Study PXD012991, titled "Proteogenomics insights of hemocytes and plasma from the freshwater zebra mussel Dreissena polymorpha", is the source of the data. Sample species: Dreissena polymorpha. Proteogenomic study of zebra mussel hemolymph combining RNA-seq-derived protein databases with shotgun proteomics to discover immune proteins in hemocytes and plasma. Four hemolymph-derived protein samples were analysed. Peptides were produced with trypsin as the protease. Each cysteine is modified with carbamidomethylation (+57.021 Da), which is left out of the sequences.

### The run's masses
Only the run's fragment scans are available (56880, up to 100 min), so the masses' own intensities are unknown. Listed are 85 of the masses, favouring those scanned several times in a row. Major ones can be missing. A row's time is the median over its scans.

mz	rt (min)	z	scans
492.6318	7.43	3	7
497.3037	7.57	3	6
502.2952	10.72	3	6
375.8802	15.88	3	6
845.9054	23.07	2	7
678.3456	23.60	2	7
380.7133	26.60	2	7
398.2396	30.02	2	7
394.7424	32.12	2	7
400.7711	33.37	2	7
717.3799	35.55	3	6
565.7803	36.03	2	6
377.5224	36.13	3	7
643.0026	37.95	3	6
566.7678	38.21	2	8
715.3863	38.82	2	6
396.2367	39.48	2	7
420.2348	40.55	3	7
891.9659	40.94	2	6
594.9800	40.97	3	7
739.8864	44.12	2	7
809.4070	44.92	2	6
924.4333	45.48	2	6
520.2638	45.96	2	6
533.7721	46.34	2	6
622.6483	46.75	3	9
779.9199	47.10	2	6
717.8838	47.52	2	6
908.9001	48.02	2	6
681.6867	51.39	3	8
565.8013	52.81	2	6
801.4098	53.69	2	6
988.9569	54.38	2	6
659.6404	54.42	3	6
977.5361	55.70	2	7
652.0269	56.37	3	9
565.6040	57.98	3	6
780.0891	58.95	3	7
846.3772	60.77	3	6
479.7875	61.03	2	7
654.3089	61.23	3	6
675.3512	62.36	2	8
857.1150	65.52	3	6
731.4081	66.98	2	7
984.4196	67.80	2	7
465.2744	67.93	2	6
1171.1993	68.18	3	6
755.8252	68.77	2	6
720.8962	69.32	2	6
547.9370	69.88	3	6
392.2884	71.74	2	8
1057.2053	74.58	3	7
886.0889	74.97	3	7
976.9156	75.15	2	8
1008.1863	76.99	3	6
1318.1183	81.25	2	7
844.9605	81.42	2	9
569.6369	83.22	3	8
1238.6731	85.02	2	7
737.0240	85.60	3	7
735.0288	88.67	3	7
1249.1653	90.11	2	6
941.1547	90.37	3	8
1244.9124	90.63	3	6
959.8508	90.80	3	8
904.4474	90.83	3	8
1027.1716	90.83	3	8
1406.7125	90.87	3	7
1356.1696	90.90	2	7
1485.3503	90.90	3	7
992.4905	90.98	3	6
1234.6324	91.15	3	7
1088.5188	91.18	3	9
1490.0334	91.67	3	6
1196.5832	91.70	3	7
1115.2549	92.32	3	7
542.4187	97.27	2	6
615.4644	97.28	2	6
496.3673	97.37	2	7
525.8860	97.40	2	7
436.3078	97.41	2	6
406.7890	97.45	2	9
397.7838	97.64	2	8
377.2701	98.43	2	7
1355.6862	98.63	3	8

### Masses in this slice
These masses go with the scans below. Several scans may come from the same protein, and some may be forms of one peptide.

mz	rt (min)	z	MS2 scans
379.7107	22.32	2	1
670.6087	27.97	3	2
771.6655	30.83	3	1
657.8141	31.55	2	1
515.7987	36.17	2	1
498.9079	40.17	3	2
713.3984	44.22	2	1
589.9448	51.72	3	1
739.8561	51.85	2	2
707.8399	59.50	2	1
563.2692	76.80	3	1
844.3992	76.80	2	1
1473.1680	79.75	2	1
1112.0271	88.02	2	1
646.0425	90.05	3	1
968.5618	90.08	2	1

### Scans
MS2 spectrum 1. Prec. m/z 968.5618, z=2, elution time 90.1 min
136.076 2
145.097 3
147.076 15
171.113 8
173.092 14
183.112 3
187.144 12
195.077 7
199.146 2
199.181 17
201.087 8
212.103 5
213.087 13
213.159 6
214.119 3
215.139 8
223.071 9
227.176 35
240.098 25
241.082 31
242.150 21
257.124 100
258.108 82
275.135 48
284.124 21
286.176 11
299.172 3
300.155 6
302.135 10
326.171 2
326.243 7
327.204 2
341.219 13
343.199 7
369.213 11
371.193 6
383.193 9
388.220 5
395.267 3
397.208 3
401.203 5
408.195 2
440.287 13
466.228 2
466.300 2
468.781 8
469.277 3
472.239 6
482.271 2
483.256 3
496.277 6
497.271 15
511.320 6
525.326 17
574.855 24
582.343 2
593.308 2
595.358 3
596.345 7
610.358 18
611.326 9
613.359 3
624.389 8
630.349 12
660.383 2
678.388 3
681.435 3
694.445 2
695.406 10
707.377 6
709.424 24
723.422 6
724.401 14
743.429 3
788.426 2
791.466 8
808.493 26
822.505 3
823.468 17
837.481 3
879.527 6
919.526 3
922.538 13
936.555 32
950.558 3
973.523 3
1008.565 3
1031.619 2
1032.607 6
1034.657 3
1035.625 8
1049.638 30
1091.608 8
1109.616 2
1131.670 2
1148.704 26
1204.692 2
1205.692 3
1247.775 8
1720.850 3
Call: LLVNPTGIQIVVAETIQQ (firm)
Protein: Alpha-galactosidase (DPMN_107322, A0A9D4K6V2)
Annotation:
147.076 → y1
275.135 → y2
388.220 → y3
227.176 → b2
326.243 → b3
440.287 → b4
695.406 → b7
808.493 → b8
936.555 → b9
1049.638 → b10
1148.704 → b11
1247.775 → b12
257.124 → y2-18
258.108 → y2-17
371.193 → y3-17
472.239 → y4-17
678.388 → b7-17
791.466 → b8-17
919.526 → b9-17
1031.619 → b10-18
1032.607 → b10-17
1131.670 → b11-17
199.181 → a2
284.124 → int AET-18
299.172 → int GIQ
300.155 → int VAE
302.135 → int AET
327.204 → int LVN
341.219 → int QIV
343.199 → int TIQ
369.213 → int PTGI
401.203 → int VAET
497.271 → int PTGIQ
610.358 → int PTGIQI
Probable co-eluting peptide: TALVDAAGVASLLSTAECVVTELPKEEK/3 at m/z 967.84, with b2 173.092, b3 286.176, y5 630.349, y6 743.429, y8 973.523

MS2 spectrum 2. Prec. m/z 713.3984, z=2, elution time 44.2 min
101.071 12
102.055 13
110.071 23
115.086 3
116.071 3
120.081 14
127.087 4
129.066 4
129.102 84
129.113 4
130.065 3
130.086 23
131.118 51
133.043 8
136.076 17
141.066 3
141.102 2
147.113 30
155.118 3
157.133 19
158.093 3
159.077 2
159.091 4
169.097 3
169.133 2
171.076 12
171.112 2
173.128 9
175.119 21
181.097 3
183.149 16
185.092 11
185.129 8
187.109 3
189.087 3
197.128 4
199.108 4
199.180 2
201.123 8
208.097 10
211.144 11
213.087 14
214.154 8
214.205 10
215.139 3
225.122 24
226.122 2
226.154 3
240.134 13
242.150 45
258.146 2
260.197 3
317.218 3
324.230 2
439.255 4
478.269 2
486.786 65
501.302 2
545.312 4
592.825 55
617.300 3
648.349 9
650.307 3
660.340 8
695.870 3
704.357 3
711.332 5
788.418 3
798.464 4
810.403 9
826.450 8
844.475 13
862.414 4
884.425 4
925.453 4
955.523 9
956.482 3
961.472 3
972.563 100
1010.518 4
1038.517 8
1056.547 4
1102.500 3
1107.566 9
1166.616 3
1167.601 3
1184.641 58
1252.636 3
Call: LQPDPARFPSGIK (good)
Protein: Alpha-galactosidase (DPMN_107322, A0A9D4K6V2)
Annotation:
147.113 → y1
260.197 → y2
317.218 → y3
501.302 → y5
972.563 → y9
486.786 → y9(2+)
1184.641 → y11
592.825 → y11(2+)
242.150 → b2
129.102 → y1-18
130.086 → y1-17
478.269 → y9-17(2+)
225.122 → b2-17
214.154 → a2
141.102 → int PA-28
169.097 → int PA
171.112 → int GI
185.092 → int PS
213.087 → int PD
240.134 → int SGI-18
258.146 → int SGI
101.071 → Imm-Q
120.081 → Imm-F
129.113 → Imm-R

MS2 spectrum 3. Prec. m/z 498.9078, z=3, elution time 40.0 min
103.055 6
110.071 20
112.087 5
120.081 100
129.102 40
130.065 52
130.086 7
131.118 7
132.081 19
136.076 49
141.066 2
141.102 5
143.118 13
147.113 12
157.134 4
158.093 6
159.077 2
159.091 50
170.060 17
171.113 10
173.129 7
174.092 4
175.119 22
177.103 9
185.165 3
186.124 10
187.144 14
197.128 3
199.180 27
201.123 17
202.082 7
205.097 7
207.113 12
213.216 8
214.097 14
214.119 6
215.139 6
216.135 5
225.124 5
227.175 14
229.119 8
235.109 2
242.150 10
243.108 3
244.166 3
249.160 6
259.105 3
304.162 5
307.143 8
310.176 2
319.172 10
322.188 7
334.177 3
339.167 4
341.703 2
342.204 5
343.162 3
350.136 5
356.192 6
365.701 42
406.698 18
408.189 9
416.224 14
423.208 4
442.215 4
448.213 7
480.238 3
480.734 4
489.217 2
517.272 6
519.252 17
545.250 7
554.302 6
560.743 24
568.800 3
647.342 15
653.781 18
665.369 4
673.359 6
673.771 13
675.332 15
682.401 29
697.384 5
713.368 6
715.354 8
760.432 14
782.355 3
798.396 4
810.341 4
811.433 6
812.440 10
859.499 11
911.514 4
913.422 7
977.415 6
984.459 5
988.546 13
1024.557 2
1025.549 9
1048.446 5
Call: LGIYADM(ox)GLHTCK (good)
Protein: Alpha-galactosidase (DPMN_107322, A0A9D4K6V2)
Annotation:
147.113 → y1
307.143 → y2
408.189 → y3
545.250 → y4
715.354 → y6
977.415 → y8
489.217 → y8(2+)
1048.446 → y9
171.113 → b2
129.102 → y1-18
130.086 → y1-17
798.396 → y7-64
913.422 → y8-64
984.459 → y9-64
143.118 → a2
110.071 → Imm-H
136.076 → Imm-Y

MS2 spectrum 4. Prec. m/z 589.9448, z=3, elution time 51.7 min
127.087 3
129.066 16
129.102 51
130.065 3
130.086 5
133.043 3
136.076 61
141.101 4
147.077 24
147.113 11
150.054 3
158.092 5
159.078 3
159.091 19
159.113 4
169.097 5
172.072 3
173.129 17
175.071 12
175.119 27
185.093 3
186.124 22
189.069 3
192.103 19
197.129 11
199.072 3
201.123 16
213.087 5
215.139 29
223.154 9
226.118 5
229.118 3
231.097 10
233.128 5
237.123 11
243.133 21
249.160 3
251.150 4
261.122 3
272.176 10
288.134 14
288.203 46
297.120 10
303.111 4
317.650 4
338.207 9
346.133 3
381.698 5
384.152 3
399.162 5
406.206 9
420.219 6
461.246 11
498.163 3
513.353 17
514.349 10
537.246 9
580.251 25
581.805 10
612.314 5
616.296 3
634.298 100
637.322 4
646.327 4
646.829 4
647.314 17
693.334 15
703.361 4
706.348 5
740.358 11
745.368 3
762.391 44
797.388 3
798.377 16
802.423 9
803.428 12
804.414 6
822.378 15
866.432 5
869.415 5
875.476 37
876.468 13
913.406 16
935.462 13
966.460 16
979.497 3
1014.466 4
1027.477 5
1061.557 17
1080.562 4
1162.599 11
Call: SSNGMETWIKPMSGSR (firm)
Protein: Alpha-galactosidase (DPMN_107322, A0A9D4K6V2)
Annotation:
175.119 → y1
406.206 → y4
537.246 → y5
634.298 → y6
317.650 → y6(2+)
762.391 → y7
381.698 → y7(2+)
875.476 → y8
1061.557 → y9
1162.599 → y10
581.805 → y10(2+)
646.327 → y11(2+)
740.358 → y13(2+)
797.388 → y14(2+)
175.071 → b2
346.133 → b4
616.296 → b11(2+)
158.092 → y1-17
745.368 → y7-17
637.322 → y11-18(2+)
147.077 → a2
261.122 → a3
303.111 → int NGM
159.091 → Imm-W
646.829 → y11(2+) isotope

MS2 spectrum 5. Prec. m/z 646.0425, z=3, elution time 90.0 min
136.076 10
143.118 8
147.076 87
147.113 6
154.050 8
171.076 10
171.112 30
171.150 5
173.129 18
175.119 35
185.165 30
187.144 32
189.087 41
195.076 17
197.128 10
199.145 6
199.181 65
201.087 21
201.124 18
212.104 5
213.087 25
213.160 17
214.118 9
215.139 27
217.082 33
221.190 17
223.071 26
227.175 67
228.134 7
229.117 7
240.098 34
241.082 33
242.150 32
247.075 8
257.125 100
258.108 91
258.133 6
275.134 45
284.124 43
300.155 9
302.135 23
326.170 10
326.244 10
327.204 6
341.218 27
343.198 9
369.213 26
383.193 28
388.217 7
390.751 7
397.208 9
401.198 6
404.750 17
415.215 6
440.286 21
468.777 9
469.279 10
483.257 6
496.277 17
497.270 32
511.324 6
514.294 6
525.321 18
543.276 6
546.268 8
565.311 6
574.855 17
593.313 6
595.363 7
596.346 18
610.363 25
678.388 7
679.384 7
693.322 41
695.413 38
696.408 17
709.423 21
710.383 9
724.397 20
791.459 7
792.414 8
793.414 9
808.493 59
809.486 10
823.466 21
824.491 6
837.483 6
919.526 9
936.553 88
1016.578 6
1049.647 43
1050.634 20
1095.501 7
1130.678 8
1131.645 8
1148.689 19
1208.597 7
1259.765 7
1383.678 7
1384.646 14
The same neutral mass as scan 1, at another charge and at about the same time. Shared peaks include that scan's b7, b8, b9, b10, b11, y1, y2 and y3.
Call: LLVNPTGIQIVVAETIQQ (firm)
Protein: Alpha-galactosidase (DPMN_107322, A0A9D4K6V2)
Annotation:
147.076 → y1
275.134 → y2
388.217 → y3
227.175 → b2
326.244 → b3
440.286 → b4
695.413 → b7
808.493 → b8
936.553 → b9
1049.647 → b10
1148.689 → b11
257.125 → y2-18
258.108 → y2-17
678.388 → b7-17
791.459 → b8-17
919.526 → b9-17
1130.678 → b11-18
199.181 → a2
284.124 → int AET-18
300.155 → int VAE
302.135 → int AET
327.204 → int LVN
341.218 → int QIV
343.198 → int TIQ
369.213 → int PTGI
415.215 → int AETI
497.270 → int PTGIQ

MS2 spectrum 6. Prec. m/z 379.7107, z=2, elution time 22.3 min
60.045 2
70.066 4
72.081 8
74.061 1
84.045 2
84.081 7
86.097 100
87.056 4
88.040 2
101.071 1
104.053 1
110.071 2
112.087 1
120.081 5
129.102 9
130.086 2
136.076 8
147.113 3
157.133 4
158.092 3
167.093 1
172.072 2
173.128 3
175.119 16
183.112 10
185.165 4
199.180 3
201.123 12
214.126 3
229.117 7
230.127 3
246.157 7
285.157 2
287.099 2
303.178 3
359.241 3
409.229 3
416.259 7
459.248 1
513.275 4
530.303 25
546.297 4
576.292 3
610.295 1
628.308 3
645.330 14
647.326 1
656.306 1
Call: LDNGLAR (firm)
Protein: Alpha-galactosidase (DPMN_107322, A0A9D4K6V2)
Annotation:
175.119 → y1
246.157 → y2
359.241 → y3
416.259 → y4
530.303 → y5
645.330 → y6
229.117 → b2
513.275 → b5
158.092 → y1-17
628.308 → y6-17
201.123 → a2
172.072 → int NG
285.157 → int NGL
287.099 → int DNG
86.097 → Imm-L/I
87.056 → Imm-N
88.040 → Imm-D
112.087 → Imm-R-17

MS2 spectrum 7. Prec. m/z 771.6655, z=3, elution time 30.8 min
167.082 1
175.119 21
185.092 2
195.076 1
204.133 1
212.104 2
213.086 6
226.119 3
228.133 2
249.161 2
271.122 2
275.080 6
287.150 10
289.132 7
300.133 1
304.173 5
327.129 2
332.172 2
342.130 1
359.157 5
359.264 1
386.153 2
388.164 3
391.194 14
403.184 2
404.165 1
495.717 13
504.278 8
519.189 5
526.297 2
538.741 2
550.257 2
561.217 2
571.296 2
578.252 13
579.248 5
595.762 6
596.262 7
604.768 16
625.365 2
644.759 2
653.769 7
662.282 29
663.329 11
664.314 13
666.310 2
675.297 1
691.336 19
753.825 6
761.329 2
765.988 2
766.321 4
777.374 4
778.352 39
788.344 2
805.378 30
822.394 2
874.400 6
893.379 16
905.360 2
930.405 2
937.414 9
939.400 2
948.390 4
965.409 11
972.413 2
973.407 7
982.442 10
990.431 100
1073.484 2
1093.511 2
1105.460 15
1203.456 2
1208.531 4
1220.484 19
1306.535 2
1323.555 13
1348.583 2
Call: FRCNLNCKDDPDNCISER (firm)
Protein: Alpha-galactosidase (DPMN_107322, A0A9D4K6V2)
Annotation:
175.119 → y1
391.194 → y3
504.278 → y4
664.314 → y5
778.352 → y6
893.379 → y7
990.431 → y8
495.717 → y8(2+)
1105.460 → y9
1220.484 → y10
1348.583 → y11
578.252 → b4
691.336 → b5
805.378 → b6
965.409 → b7
1093.511 → b8
1208.531 → b9
604.768 → b9(2+)
1323.555 → b10
662.282 → b10(2+)
905.360 → b14(2+)
761.329 → y6-17
972.413 → y8-18
973.407 → y8-17
1203.456 → y10-17
287.150 → b2-17
788.344 → b6-17
948.390 → b7-17
538.741 → b8-17(2+)
595.762 → b9-18(2+)
1306.535 → b10-17
653.769 → b10-17(2+)
550.257 → a4
937.414 → a7
765.988 → precursor-17(3+)
185.092 → int DP-28
213.086 → int DP
228.133 → int NL
275.080 → int CN
289.132 → int CK
327.129 → int PDN
359.157 → int KDD
388.164 → int CNL
519.189 → int CKDD
596.262 → b9-18(2+) isotope
766.321 → precursor-17(3+) isotope

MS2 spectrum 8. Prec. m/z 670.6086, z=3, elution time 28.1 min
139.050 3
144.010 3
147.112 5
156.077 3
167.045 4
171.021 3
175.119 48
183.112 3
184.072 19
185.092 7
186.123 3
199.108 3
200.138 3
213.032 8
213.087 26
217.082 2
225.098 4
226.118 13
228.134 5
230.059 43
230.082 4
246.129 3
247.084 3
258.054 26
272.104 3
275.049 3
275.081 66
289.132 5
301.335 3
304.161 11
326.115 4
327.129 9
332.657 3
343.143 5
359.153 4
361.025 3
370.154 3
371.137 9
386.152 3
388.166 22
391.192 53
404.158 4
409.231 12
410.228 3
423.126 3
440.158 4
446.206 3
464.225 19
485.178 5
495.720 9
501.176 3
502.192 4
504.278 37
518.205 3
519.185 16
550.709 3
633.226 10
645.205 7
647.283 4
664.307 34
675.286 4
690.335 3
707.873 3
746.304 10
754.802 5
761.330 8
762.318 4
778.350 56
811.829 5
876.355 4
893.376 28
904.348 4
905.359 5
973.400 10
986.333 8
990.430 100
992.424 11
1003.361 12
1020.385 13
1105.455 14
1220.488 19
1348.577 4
Against scan 7, this peptide measures about 303.17 Da lighter. The peaks in common include scan 7's y5, y6, y7, y8, y8(2+), y9, y10 and y11. Shifted by that mass: that scan's b4 to 275.081 (b2 here), b5 to 388.166 (b3 here), b9 to 905.359 (b7 here), b10 to 1020.385 (b8 here).
Call: CNLNCKDDPDNCISER (firm)
Protein: Alpha-galactosidase (DPMN_107322, A0A9D4K6V2)
Annotation:
175.119 → y1
304.161 → y2
391.192 → y3
504.278 → y4
664.307 → y5
332.657 → y5(2+)
778.350 → y6
893.376 → y7
990.430 → y8
495.720 → y8(2+)
1105.455 → y9
1220.488 → y10
1348.577 → y11
754.802 → y12(2+)
811.829 → y13(2+)
275.081 → b2
388.166 → b3
905.359 → b7
1020.385 → b8
647.283 → y5-17
761.330 → y6-17
876.355 → y7-17
973.400 → y8-17
258.054 → b2-17
370.154 → b3-18
371.137 → b3-17
485.178 → b4-17
645.205 → b5-17
1003.361 → b8-17
550.709 → b9-17(2+)
247.084 → a2
185.092 → int DP-28
200.138 → int NL-28
213.087 → int DP
217.082 → int SE
228.134 → int NL
289.132 → int CK
327.129 → int PDN
359.153 → int KDD
404.158 → int CKD
518.205 → int NCKD
519.185 → int CKDD

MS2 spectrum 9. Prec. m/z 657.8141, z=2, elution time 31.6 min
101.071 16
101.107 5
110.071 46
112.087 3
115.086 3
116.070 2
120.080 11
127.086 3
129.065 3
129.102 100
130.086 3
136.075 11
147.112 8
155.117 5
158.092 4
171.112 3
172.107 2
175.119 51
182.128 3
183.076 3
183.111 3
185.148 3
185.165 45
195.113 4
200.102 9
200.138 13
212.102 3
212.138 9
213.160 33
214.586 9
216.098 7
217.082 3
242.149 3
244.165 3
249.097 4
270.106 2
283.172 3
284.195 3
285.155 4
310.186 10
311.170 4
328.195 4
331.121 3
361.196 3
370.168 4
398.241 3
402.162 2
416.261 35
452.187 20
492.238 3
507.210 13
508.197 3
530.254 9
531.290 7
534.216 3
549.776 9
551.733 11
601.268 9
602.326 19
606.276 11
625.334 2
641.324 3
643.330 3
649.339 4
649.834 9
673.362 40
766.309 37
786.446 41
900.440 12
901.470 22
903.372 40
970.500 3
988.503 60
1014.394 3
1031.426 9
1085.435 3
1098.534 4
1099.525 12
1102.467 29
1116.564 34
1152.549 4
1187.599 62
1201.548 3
Call: LVAQHCNMWR (firm)
Protein: Alpha-galactosidase (DPMN_107322, A0A9D4K6V2)
Annotation:
175.119 → y1
361.196 → y2
492.238 → y3
606.276 → y4
766.309 → y5
903.372 → y6
452.187 → y6(2+)
1031.426 → y7
1102.467 → y8
551.733 → y8(2+)
1201.548 → y9
601.268 → y9(2+)
213.160 → b2
284.195 → b3
158.092 → y1-17
1014.394 → y7-17
1085.435 → y8-17
185.165 → a2
101.071 → Imm-Q
110.071 → Imm-H
112.087 → Imm-R-17
Probable co-eluting peptide: KAQSDLAADLQR/2 at m/z 658.35, with b2 200.138, b3 328.195, y3 416.261, b5 530.254, y4 531.290, y5 602.326, y6 673.362, y7 786.446, b9 900.440, y8 901.470, y9 988.503, y10 1116.564, y11 1187.599

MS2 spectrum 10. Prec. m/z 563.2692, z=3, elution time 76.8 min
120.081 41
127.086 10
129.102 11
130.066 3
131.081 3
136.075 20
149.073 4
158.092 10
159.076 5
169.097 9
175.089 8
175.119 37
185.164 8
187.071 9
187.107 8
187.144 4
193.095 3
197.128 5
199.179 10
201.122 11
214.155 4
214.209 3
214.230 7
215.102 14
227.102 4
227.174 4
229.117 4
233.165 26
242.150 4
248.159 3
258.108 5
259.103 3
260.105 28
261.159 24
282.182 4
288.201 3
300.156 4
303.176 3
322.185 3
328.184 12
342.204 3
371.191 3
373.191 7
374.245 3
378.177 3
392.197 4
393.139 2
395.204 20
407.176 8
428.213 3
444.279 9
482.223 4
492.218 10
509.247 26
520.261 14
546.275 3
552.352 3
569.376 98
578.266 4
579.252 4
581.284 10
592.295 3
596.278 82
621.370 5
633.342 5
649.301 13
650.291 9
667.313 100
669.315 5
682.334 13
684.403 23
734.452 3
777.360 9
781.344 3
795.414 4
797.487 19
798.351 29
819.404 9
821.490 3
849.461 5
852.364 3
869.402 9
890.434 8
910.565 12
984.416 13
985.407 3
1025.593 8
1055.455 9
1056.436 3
Call: LFMQIADAMASNGYR (firm)
Protein: Alpha-galactosidase (DPMN_107322, A0A9D4K6V2)
Annotation:
175.119 → y1
395.204 → y3
509.247 → y4
596.278 → y5
667.313 → y6
798.351 → y7
869.402 → y8
984.416 → y9
1055.455 → y10
261.159 → b2
392.197 → b3
520.261 → b4
633.342 → b5
819.404 → b7
890.434 → b8
158.092 → y1-17
378.177 → y3-17
492.218 → y4-17
578.266 → y5-18
579.252 → y5-17
649.301 → y6-18
650.291 → y6-17
852.364 → y8-17
233.165 → a2
131.081 → int AS-28
159.076 → int AS
187.071 → int AD
214.155 → int QI-28
242.150 → int QI
258.108 → int ADA
259.103 → int SNG
260.105 → int MQ
300.156 → int IAD
371.191 → int IADA
373.191 → int MQI
407.176 → int FMQ
428.213 → int QIAD
120.081 → Imm-F
136.075 → Imm-Y

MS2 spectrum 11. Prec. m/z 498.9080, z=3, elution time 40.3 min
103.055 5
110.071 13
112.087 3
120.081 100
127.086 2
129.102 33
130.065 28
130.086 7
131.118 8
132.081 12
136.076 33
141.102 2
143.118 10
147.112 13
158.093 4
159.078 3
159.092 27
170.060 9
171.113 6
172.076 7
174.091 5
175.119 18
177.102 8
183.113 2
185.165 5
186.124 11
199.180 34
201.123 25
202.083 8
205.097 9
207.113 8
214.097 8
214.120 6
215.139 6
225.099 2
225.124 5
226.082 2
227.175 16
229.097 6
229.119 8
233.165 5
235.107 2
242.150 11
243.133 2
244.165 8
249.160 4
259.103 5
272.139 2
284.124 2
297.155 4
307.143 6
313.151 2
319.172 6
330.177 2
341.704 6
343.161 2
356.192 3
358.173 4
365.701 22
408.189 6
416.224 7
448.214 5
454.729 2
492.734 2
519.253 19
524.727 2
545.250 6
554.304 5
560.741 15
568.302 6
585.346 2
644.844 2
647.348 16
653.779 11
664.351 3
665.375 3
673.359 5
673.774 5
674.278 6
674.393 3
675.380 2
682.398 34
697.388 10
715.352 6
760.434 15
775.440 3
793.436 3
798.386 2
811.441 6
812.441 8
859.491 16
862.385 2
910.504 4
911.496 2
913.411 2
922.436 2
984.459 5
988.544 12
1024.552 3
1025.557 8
The same precursor as scan 3 and at about the same time. The peaks in common include that scan's b2, y1, y2, y3, y4 and y6.
Call: LGIYADM(ox)GLHTCK (good)
Protein: Alpha-galactosidase (DPMN_107322, A0A9D4K6V2)
Annotation:
147.112 → y1
307.143 → y2
408.189 → y3
545.250 → y4
715.352 → y6
862.385 → y7
524.727 → y9(2+)
171.113 → b2
129.102 → y1-18
130.086 → y1-17
798.386 → y7-64
913.411 → y8-64
984.459 → y9-64
492.734 → y9-64(2+)
143.118 → a2
110.071 → Imm-H
136.076 → Imm-Y

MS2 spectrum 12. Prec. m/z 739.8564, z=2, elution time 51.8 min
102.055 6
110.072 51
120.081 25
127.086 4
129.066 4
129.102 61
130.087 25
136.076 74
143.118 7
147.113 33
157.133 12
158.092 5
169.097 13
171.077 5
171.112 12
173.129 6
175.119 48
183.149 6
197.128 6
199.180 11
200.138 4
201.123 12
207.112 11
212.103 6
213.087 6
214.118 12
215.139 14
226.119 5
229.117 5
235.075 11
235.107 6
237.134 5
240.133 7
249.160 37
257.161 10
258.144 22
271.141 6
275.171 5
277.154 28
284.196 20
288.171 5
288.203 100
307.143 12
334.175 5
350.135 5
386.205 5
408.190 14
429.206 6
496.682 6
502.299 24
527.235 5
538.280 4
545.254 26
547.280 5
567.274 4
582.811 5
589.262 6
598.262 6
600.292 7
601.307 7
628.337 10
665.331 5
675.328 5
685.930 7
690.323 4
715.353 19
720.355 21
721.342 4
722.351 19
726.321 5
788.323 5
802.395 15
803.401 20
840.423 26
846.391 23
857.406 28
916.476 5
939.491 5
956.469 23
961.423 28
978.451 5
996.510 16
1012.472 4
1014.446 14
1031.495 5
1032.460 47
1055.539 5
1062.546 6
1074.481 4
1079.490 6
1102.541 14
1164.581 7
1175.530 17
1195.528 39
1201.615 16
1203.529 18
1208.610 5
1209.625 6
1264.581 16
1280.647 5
Relative to scan 3, the neutral mass is about 16.00 Da lighter. Shared peaks include scan 3's b2, y1, y2, y3, y4 and y6. Moved by the same mass: that scan's y8 to 961.423, y9 to 1032.460.
Call: LGIYADMGLHTCK (good)
Protein: Alpha-galactosidase (DPMN_107322, A0A9D4K6V2)
Annotation:
147.113 → y1
307.143 → y2
408.190 → y3
545.254 → y4
715.353 → y6
846.391 → y7
961.423 → y8
1032.460 → y9
1195.528 → y10
598.262 → y10(2+)
171.112 → b2
284.196 → b3
129.102 → y1-18
130.087 → y1-17
527.235 → y4-18
1014.446 → y9-18
589.262 → y10-18(2+)
143.118 → a2
334.175 → int GIY
350.135 → int YAD
110.072 → Imm-H
136.076 → Imm-Y

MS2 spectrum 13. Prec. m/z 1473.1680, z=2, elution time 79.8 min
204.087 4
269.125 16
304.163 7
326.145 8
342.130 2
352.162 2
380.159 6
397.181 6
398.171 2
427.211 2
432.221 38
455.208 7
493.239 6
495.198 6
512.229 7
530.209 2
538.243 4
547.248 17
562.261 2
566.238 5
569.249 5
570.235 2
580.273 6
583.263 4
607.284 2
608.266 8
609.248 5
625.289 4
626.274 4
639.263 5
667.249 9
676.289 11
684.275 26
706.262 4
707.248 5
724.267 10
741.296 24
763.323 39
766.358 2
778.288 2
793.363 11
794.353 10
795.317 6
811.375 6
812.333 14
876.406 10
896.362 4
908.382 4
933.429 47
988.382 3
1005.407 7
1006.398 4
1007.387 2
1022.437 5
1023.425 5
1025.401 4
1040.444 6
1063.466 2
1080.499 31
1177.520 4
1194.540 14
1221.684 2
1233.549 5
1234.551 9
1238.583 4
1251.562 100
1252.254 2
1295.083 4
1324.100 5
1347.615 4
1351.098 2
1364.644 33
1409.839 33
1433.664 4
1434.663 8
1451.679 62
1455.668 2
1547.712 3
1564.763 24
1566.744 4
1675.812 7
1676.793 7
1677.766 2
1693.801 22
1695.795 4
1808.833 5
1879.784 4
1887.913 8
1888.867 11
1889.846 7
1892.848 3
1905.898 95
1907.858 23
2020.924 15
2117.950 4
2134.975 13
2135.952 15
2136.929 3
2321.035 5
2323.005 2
Call: EVAGPGNWNDPDELSIGNFGLSEDQER (firm)
Protein: Alpha-galactosidase (DPMN_107322, A0A9D4K6V2)
Annotation:
304.163 → y2
432.221 → y3
547.248 → y4
676.289 → y5
763.323 → y6
876.406 → y7
933.429 → y8
1080.499 → y9
1194.540 → y10
1251.562 → y11
1364.644 → y12
1451.679 → y13
1564.763 → y14
1693.801 → y15
1808.833 → y16
1905.898 → y17
2020.924 → y18
2321.035 → y20
1295.083 → y23(2+)
811.375 → b8
1040.444 → b10
1063.466 → y9-17
1177.520 → y10-17
1233.549 → y11-18
1347.615 → y12-17
1433.664 → y13-18
1434.663 → y13-17
1676.793 → y15-17
1888.867 → y17-17
493.239 → b6-18
607.284 → b7-18
608.266 → b7-17
793.363 → b8-18
794.353 → b8-17
1022.437 → b10-18
1023.425 → b10-17
269.125 → int PGN
326.145 → int GPGN
342.130 → int PDE
569.249 → int PGNWN
684.275 → int PGNWND

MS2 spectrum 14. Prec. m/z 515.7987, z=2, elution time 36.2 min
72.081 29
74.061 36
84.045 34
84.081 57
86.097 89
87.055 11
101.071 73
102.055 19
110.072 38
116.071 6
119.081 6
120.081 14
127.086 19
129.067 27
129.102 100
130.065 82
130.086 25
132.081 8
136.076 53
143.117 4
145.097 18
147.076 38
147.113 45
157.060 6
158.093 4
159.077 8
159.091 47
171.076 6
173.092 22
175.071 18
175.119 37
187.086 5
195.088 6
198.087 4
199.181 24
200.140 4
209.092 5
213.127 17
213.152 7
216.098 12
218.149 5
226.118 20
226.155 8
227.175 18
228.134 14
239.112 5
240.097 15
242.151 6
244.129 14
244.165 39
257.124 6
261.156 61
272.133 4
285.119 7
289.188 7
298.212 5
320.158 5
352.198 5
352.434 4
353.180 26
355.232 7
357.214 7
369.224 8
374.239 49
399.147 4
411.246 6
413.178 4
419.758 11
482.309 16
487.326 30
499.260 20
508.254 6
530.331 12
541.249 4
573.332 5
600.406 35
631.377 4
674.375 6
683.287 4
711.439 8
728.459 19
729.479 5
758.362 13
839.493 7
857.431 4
Call: SSQQLLLNK (firm)
Protein: Alpha-galactosidase (DPMN_107322, A0A9D4K6V2)
Annotation:
147.113 → y1
261.156 → y2
374.239 → y3
487.326 → y4
244.165 → y4(2+)
600.406 → y5
728.459 → y6
175.071 → b2
129.102 → y1-18
130.086 → y1-17
244.129 → y2-17
357.214 → y3-17
711.439 → y6-17
839.493 → y7-17
157.060 → b2-18
285.119 → b3-18
413.178 → b4-18
147.076 → a2
355.232 → int QLL
84.045 → Imm-Q-17
84.081 → Imm-K-17
86.097 → Imm-L/I
87.055 → Imm-N
101.071 → Imm-Q

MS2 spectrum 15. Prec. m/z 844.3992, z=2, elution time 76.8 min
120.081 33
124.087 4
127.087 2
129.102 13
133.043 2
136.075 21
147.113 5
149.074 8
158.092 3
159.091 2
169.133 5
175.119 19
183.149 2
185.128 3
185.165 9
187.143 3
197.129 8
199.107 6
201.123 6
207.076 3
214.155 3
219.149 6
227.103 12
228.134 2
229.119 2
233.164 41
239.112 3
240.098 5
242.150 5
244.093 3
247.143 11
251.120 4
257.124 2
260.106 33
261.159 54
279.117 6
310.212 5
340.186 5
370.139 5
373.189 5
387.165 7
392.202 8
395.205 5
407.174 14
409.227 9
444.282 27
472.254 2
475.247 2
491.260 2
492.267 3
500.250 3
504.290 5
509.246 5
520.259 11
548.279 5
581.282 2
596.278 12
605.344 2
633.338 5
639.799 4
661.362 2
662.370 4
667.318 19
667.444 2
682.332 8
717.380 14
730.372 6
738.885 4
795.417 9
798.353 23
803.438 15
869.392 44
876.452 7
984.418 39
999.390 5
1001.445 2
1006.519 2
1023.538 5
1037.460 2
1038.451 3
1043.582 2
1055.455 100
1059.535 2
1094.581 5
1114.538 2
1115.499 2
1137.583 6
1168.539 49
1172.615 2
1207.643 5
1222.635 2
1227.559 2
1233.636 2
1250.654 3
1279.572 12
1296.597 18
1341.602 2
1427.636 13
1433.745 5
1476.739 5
Same neutral mass as scan 10, in a different charge state and at about the same time. Shared peaks include scan 10's y3, y4, y5, y6, y7, y8, y9 and y10.
Call: LFMQIADAMASNGYR (firm)
Protein: Alpha-galactosidase (DPMN_107322, A0A9D4K6V2)
Annotation:
175.119 → y1
395.205 → y3
509.246 → y4
596.278 → y5
667.318 → y6
798.353 → y7
869.392 → y8
984.418 → y9
1055.455 → y10
1168.539 → y11
1296.597 → y12
1427.636 → y13
261.159 → b2
392.202 → b3
520.259 → b4
633.338 → b5
158.092 → y1-17
1279.572 → y12-17
639.799 → y12-18(2+)
233.164 → a2
492.267 → a4
605.344 → a5
185.128 → int IA
214.155 → int QI-28
242.150 → int QI
251.120 → int FM-28
260.106 → int MQ
279.117 → int FM
373.189 → int MQI
407.174 → int FMQ
120.081 → Imm-F
136.075 → Imm-Y

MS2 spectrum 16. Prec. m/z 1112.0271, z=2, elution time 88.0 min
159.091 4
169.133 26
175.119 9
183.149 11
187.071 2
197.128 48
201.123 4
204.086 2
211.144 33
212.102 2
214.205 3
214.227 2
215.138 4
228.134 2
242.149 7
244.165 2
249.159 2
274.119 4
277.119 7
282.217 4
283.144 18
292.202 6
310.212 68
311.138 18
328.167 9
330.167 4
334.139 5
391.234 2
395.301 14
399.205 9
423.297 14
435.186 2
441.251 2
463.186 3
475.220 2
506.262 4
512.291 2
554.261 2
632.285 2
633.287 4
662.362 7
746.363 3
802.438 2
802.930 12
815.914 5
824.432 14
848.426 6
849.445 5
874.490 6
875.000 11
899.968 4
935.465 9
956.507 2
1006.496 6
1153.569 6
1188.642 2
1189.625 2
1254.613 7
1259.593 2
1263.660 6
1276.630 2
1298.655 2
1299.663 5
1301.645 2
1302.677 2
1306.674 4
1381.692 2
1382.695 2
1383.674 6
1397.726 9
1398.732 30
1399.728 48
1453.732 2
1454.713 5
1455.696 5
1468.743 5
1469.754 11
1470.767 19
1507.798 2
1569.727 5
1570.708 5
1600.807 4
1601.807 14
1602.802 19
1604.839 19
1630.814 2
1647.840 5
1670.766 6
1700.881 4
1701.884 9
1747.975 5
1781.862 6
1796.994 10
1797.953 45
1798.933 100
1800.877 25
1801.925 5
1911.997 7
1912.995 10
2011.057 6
Call: FYLQTDAETFASWGVDMLK with an M+1 precursor (good)
Protein: Alpha-galactosidase (DPMN_107322, A0A9D4K6V2)
Annotation:
391.234 → y3
506.262 → y4
662.362 → y6
848.426 → y7
935.465 → y8
1006.496 → y9
1153.569 → y10
1254.613 → y11
1383.674 → y12
1454.713 → y13
1569.727 → y14
1670.766 → y15
311.138 → b2
283.144 → a2
159.091 → Imm-W

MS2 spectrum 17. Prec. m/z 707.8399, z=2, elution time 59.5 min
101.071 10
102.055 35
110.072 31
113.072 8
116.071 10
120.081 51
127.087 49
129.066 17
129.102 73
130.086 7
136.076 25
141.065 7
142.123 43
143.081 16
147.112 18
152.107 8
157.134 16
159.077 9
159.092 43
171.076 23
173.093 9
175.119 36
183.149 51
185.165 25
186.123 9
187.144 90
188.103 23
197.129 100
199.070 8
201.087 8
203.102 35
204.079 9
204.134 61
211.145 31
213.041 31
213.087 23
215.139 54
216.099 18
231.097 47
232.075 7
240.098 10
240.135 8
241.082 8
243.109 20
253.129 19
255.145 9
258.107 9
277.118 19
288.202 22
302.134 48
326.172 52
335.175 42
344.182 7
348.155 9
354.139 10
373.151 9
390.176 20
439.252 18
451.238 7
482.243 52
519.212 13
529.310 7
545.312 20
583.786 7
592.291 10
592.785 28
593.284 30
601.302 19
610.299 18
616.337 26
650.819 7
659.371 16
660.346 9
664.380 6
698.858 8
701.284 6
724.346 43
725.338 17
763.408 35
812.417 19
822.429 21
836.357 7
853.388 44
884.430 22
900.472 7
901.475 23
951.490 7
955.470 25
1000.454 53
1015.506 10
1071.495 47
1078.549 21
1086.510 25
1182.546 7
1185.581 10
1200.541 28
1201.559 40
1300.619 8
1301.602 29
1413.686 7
Call: ITEAFENQFMGK (firm)
Protein: Alpha-galactosidase (DPMN_107322, A0A9D4K6V2)
Annotation:
147.112 → y1
204.134 → y2
335.175 → y3
482.243 → y4
610.299 → y5
724.346 → y6
853.388 → y7
1000.454 → y8
1071.495 → y9
1200.541 → y10
215.139 → b2
344.182 → b3
129.102 → y1-18
130.086 → y1-17
186.123 → y2-18
836.357 → y7-17
197.129 → b2-18
326.172 → b3-18
187.144 → a2
302.134 → int TEA
348.155 → int EAF
390.176 → int NQF
101.071 → Imm-Q
102.055 → Imm-E
120.081 → Imm-F

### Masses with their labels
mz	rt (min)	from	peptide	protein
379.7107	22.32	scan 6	LDNGLAR	Alpha-galactosidase (A0A9D4K6V2)
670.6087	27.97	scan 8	CNLNCKDDPDNCISER	Alpha-galactosidase (A0A9D4K6V2)
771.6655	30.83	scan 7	FRCNLNCKDDPDNCISER	Alpha-galactosidase (A0A9D4K6V2)
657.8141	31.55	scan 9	LVAQHCNMWR	Alpha-galactosidase (A0A9D4K6V2)
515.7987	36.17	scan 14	SSQQLLLNK	Alpha-galactosidase (A0A9D4K6V2)
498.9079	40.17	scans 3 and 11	LGIYADM(ox)GLHTCK	Alpha-galactosidase (A0A9D4K6V2)
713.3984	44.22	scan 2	LQPDPARFPSGIK	Alpha-galactosidase (A0A9D4K6V2)
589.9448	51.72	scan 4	SSNGMETWIKPMSGSR	Alpha-galactosidase (A0A9D4K6V2)
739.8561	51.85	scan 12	LGIYADMGLHTCK	Alpha-galactosidase (A0A9D4K6V2)
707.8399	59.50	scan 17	ITEAFENQFMGK	Alpha-galactosidase (A0A9D4K6V2)
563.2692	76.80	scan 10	LFMQIADAMASNGYR	Alpha-galactosidase (A0A9D4K6V2)
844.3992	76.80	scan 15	LFMQIADAMASNGYR	Alpha-galactosidase (A0A9D4K6V2)
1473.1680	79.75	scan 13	EVAGPGNWNDPDELSIGNFGLSEDQER	Alpha-galactosidase (A0A9D4K6V2)
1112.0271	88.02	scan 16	FYLQTDAETFASWGVDMLK with an M+1 precursor	Alpha-galactosidase (A0A9D4K6V2)
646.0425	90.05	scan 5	LLVNPTGIQIVVAETIQQ	Alpha-galactosidase (A0A9D4K6V2)
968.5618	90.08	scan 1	LLVNPTGIQIVVAETIQQ	Alpha-galactosidase (A0A9D4K6V2)

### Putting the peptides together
- Scans 1, 2, 3, 4, 5, 6, 7, 8, 9, 10, 11, 12, 13, 14, 15, 16 and 17: 13 peptides of Alpha-galactosidase (DPMN_107322, A0A9D4K6V2). These scans cover residues 29-35, 47-79, 103-115, 128-140, 147-165, 217-226, 254-280, 305-313, 333-348, 382-393 and 402-419 of its 419 residues.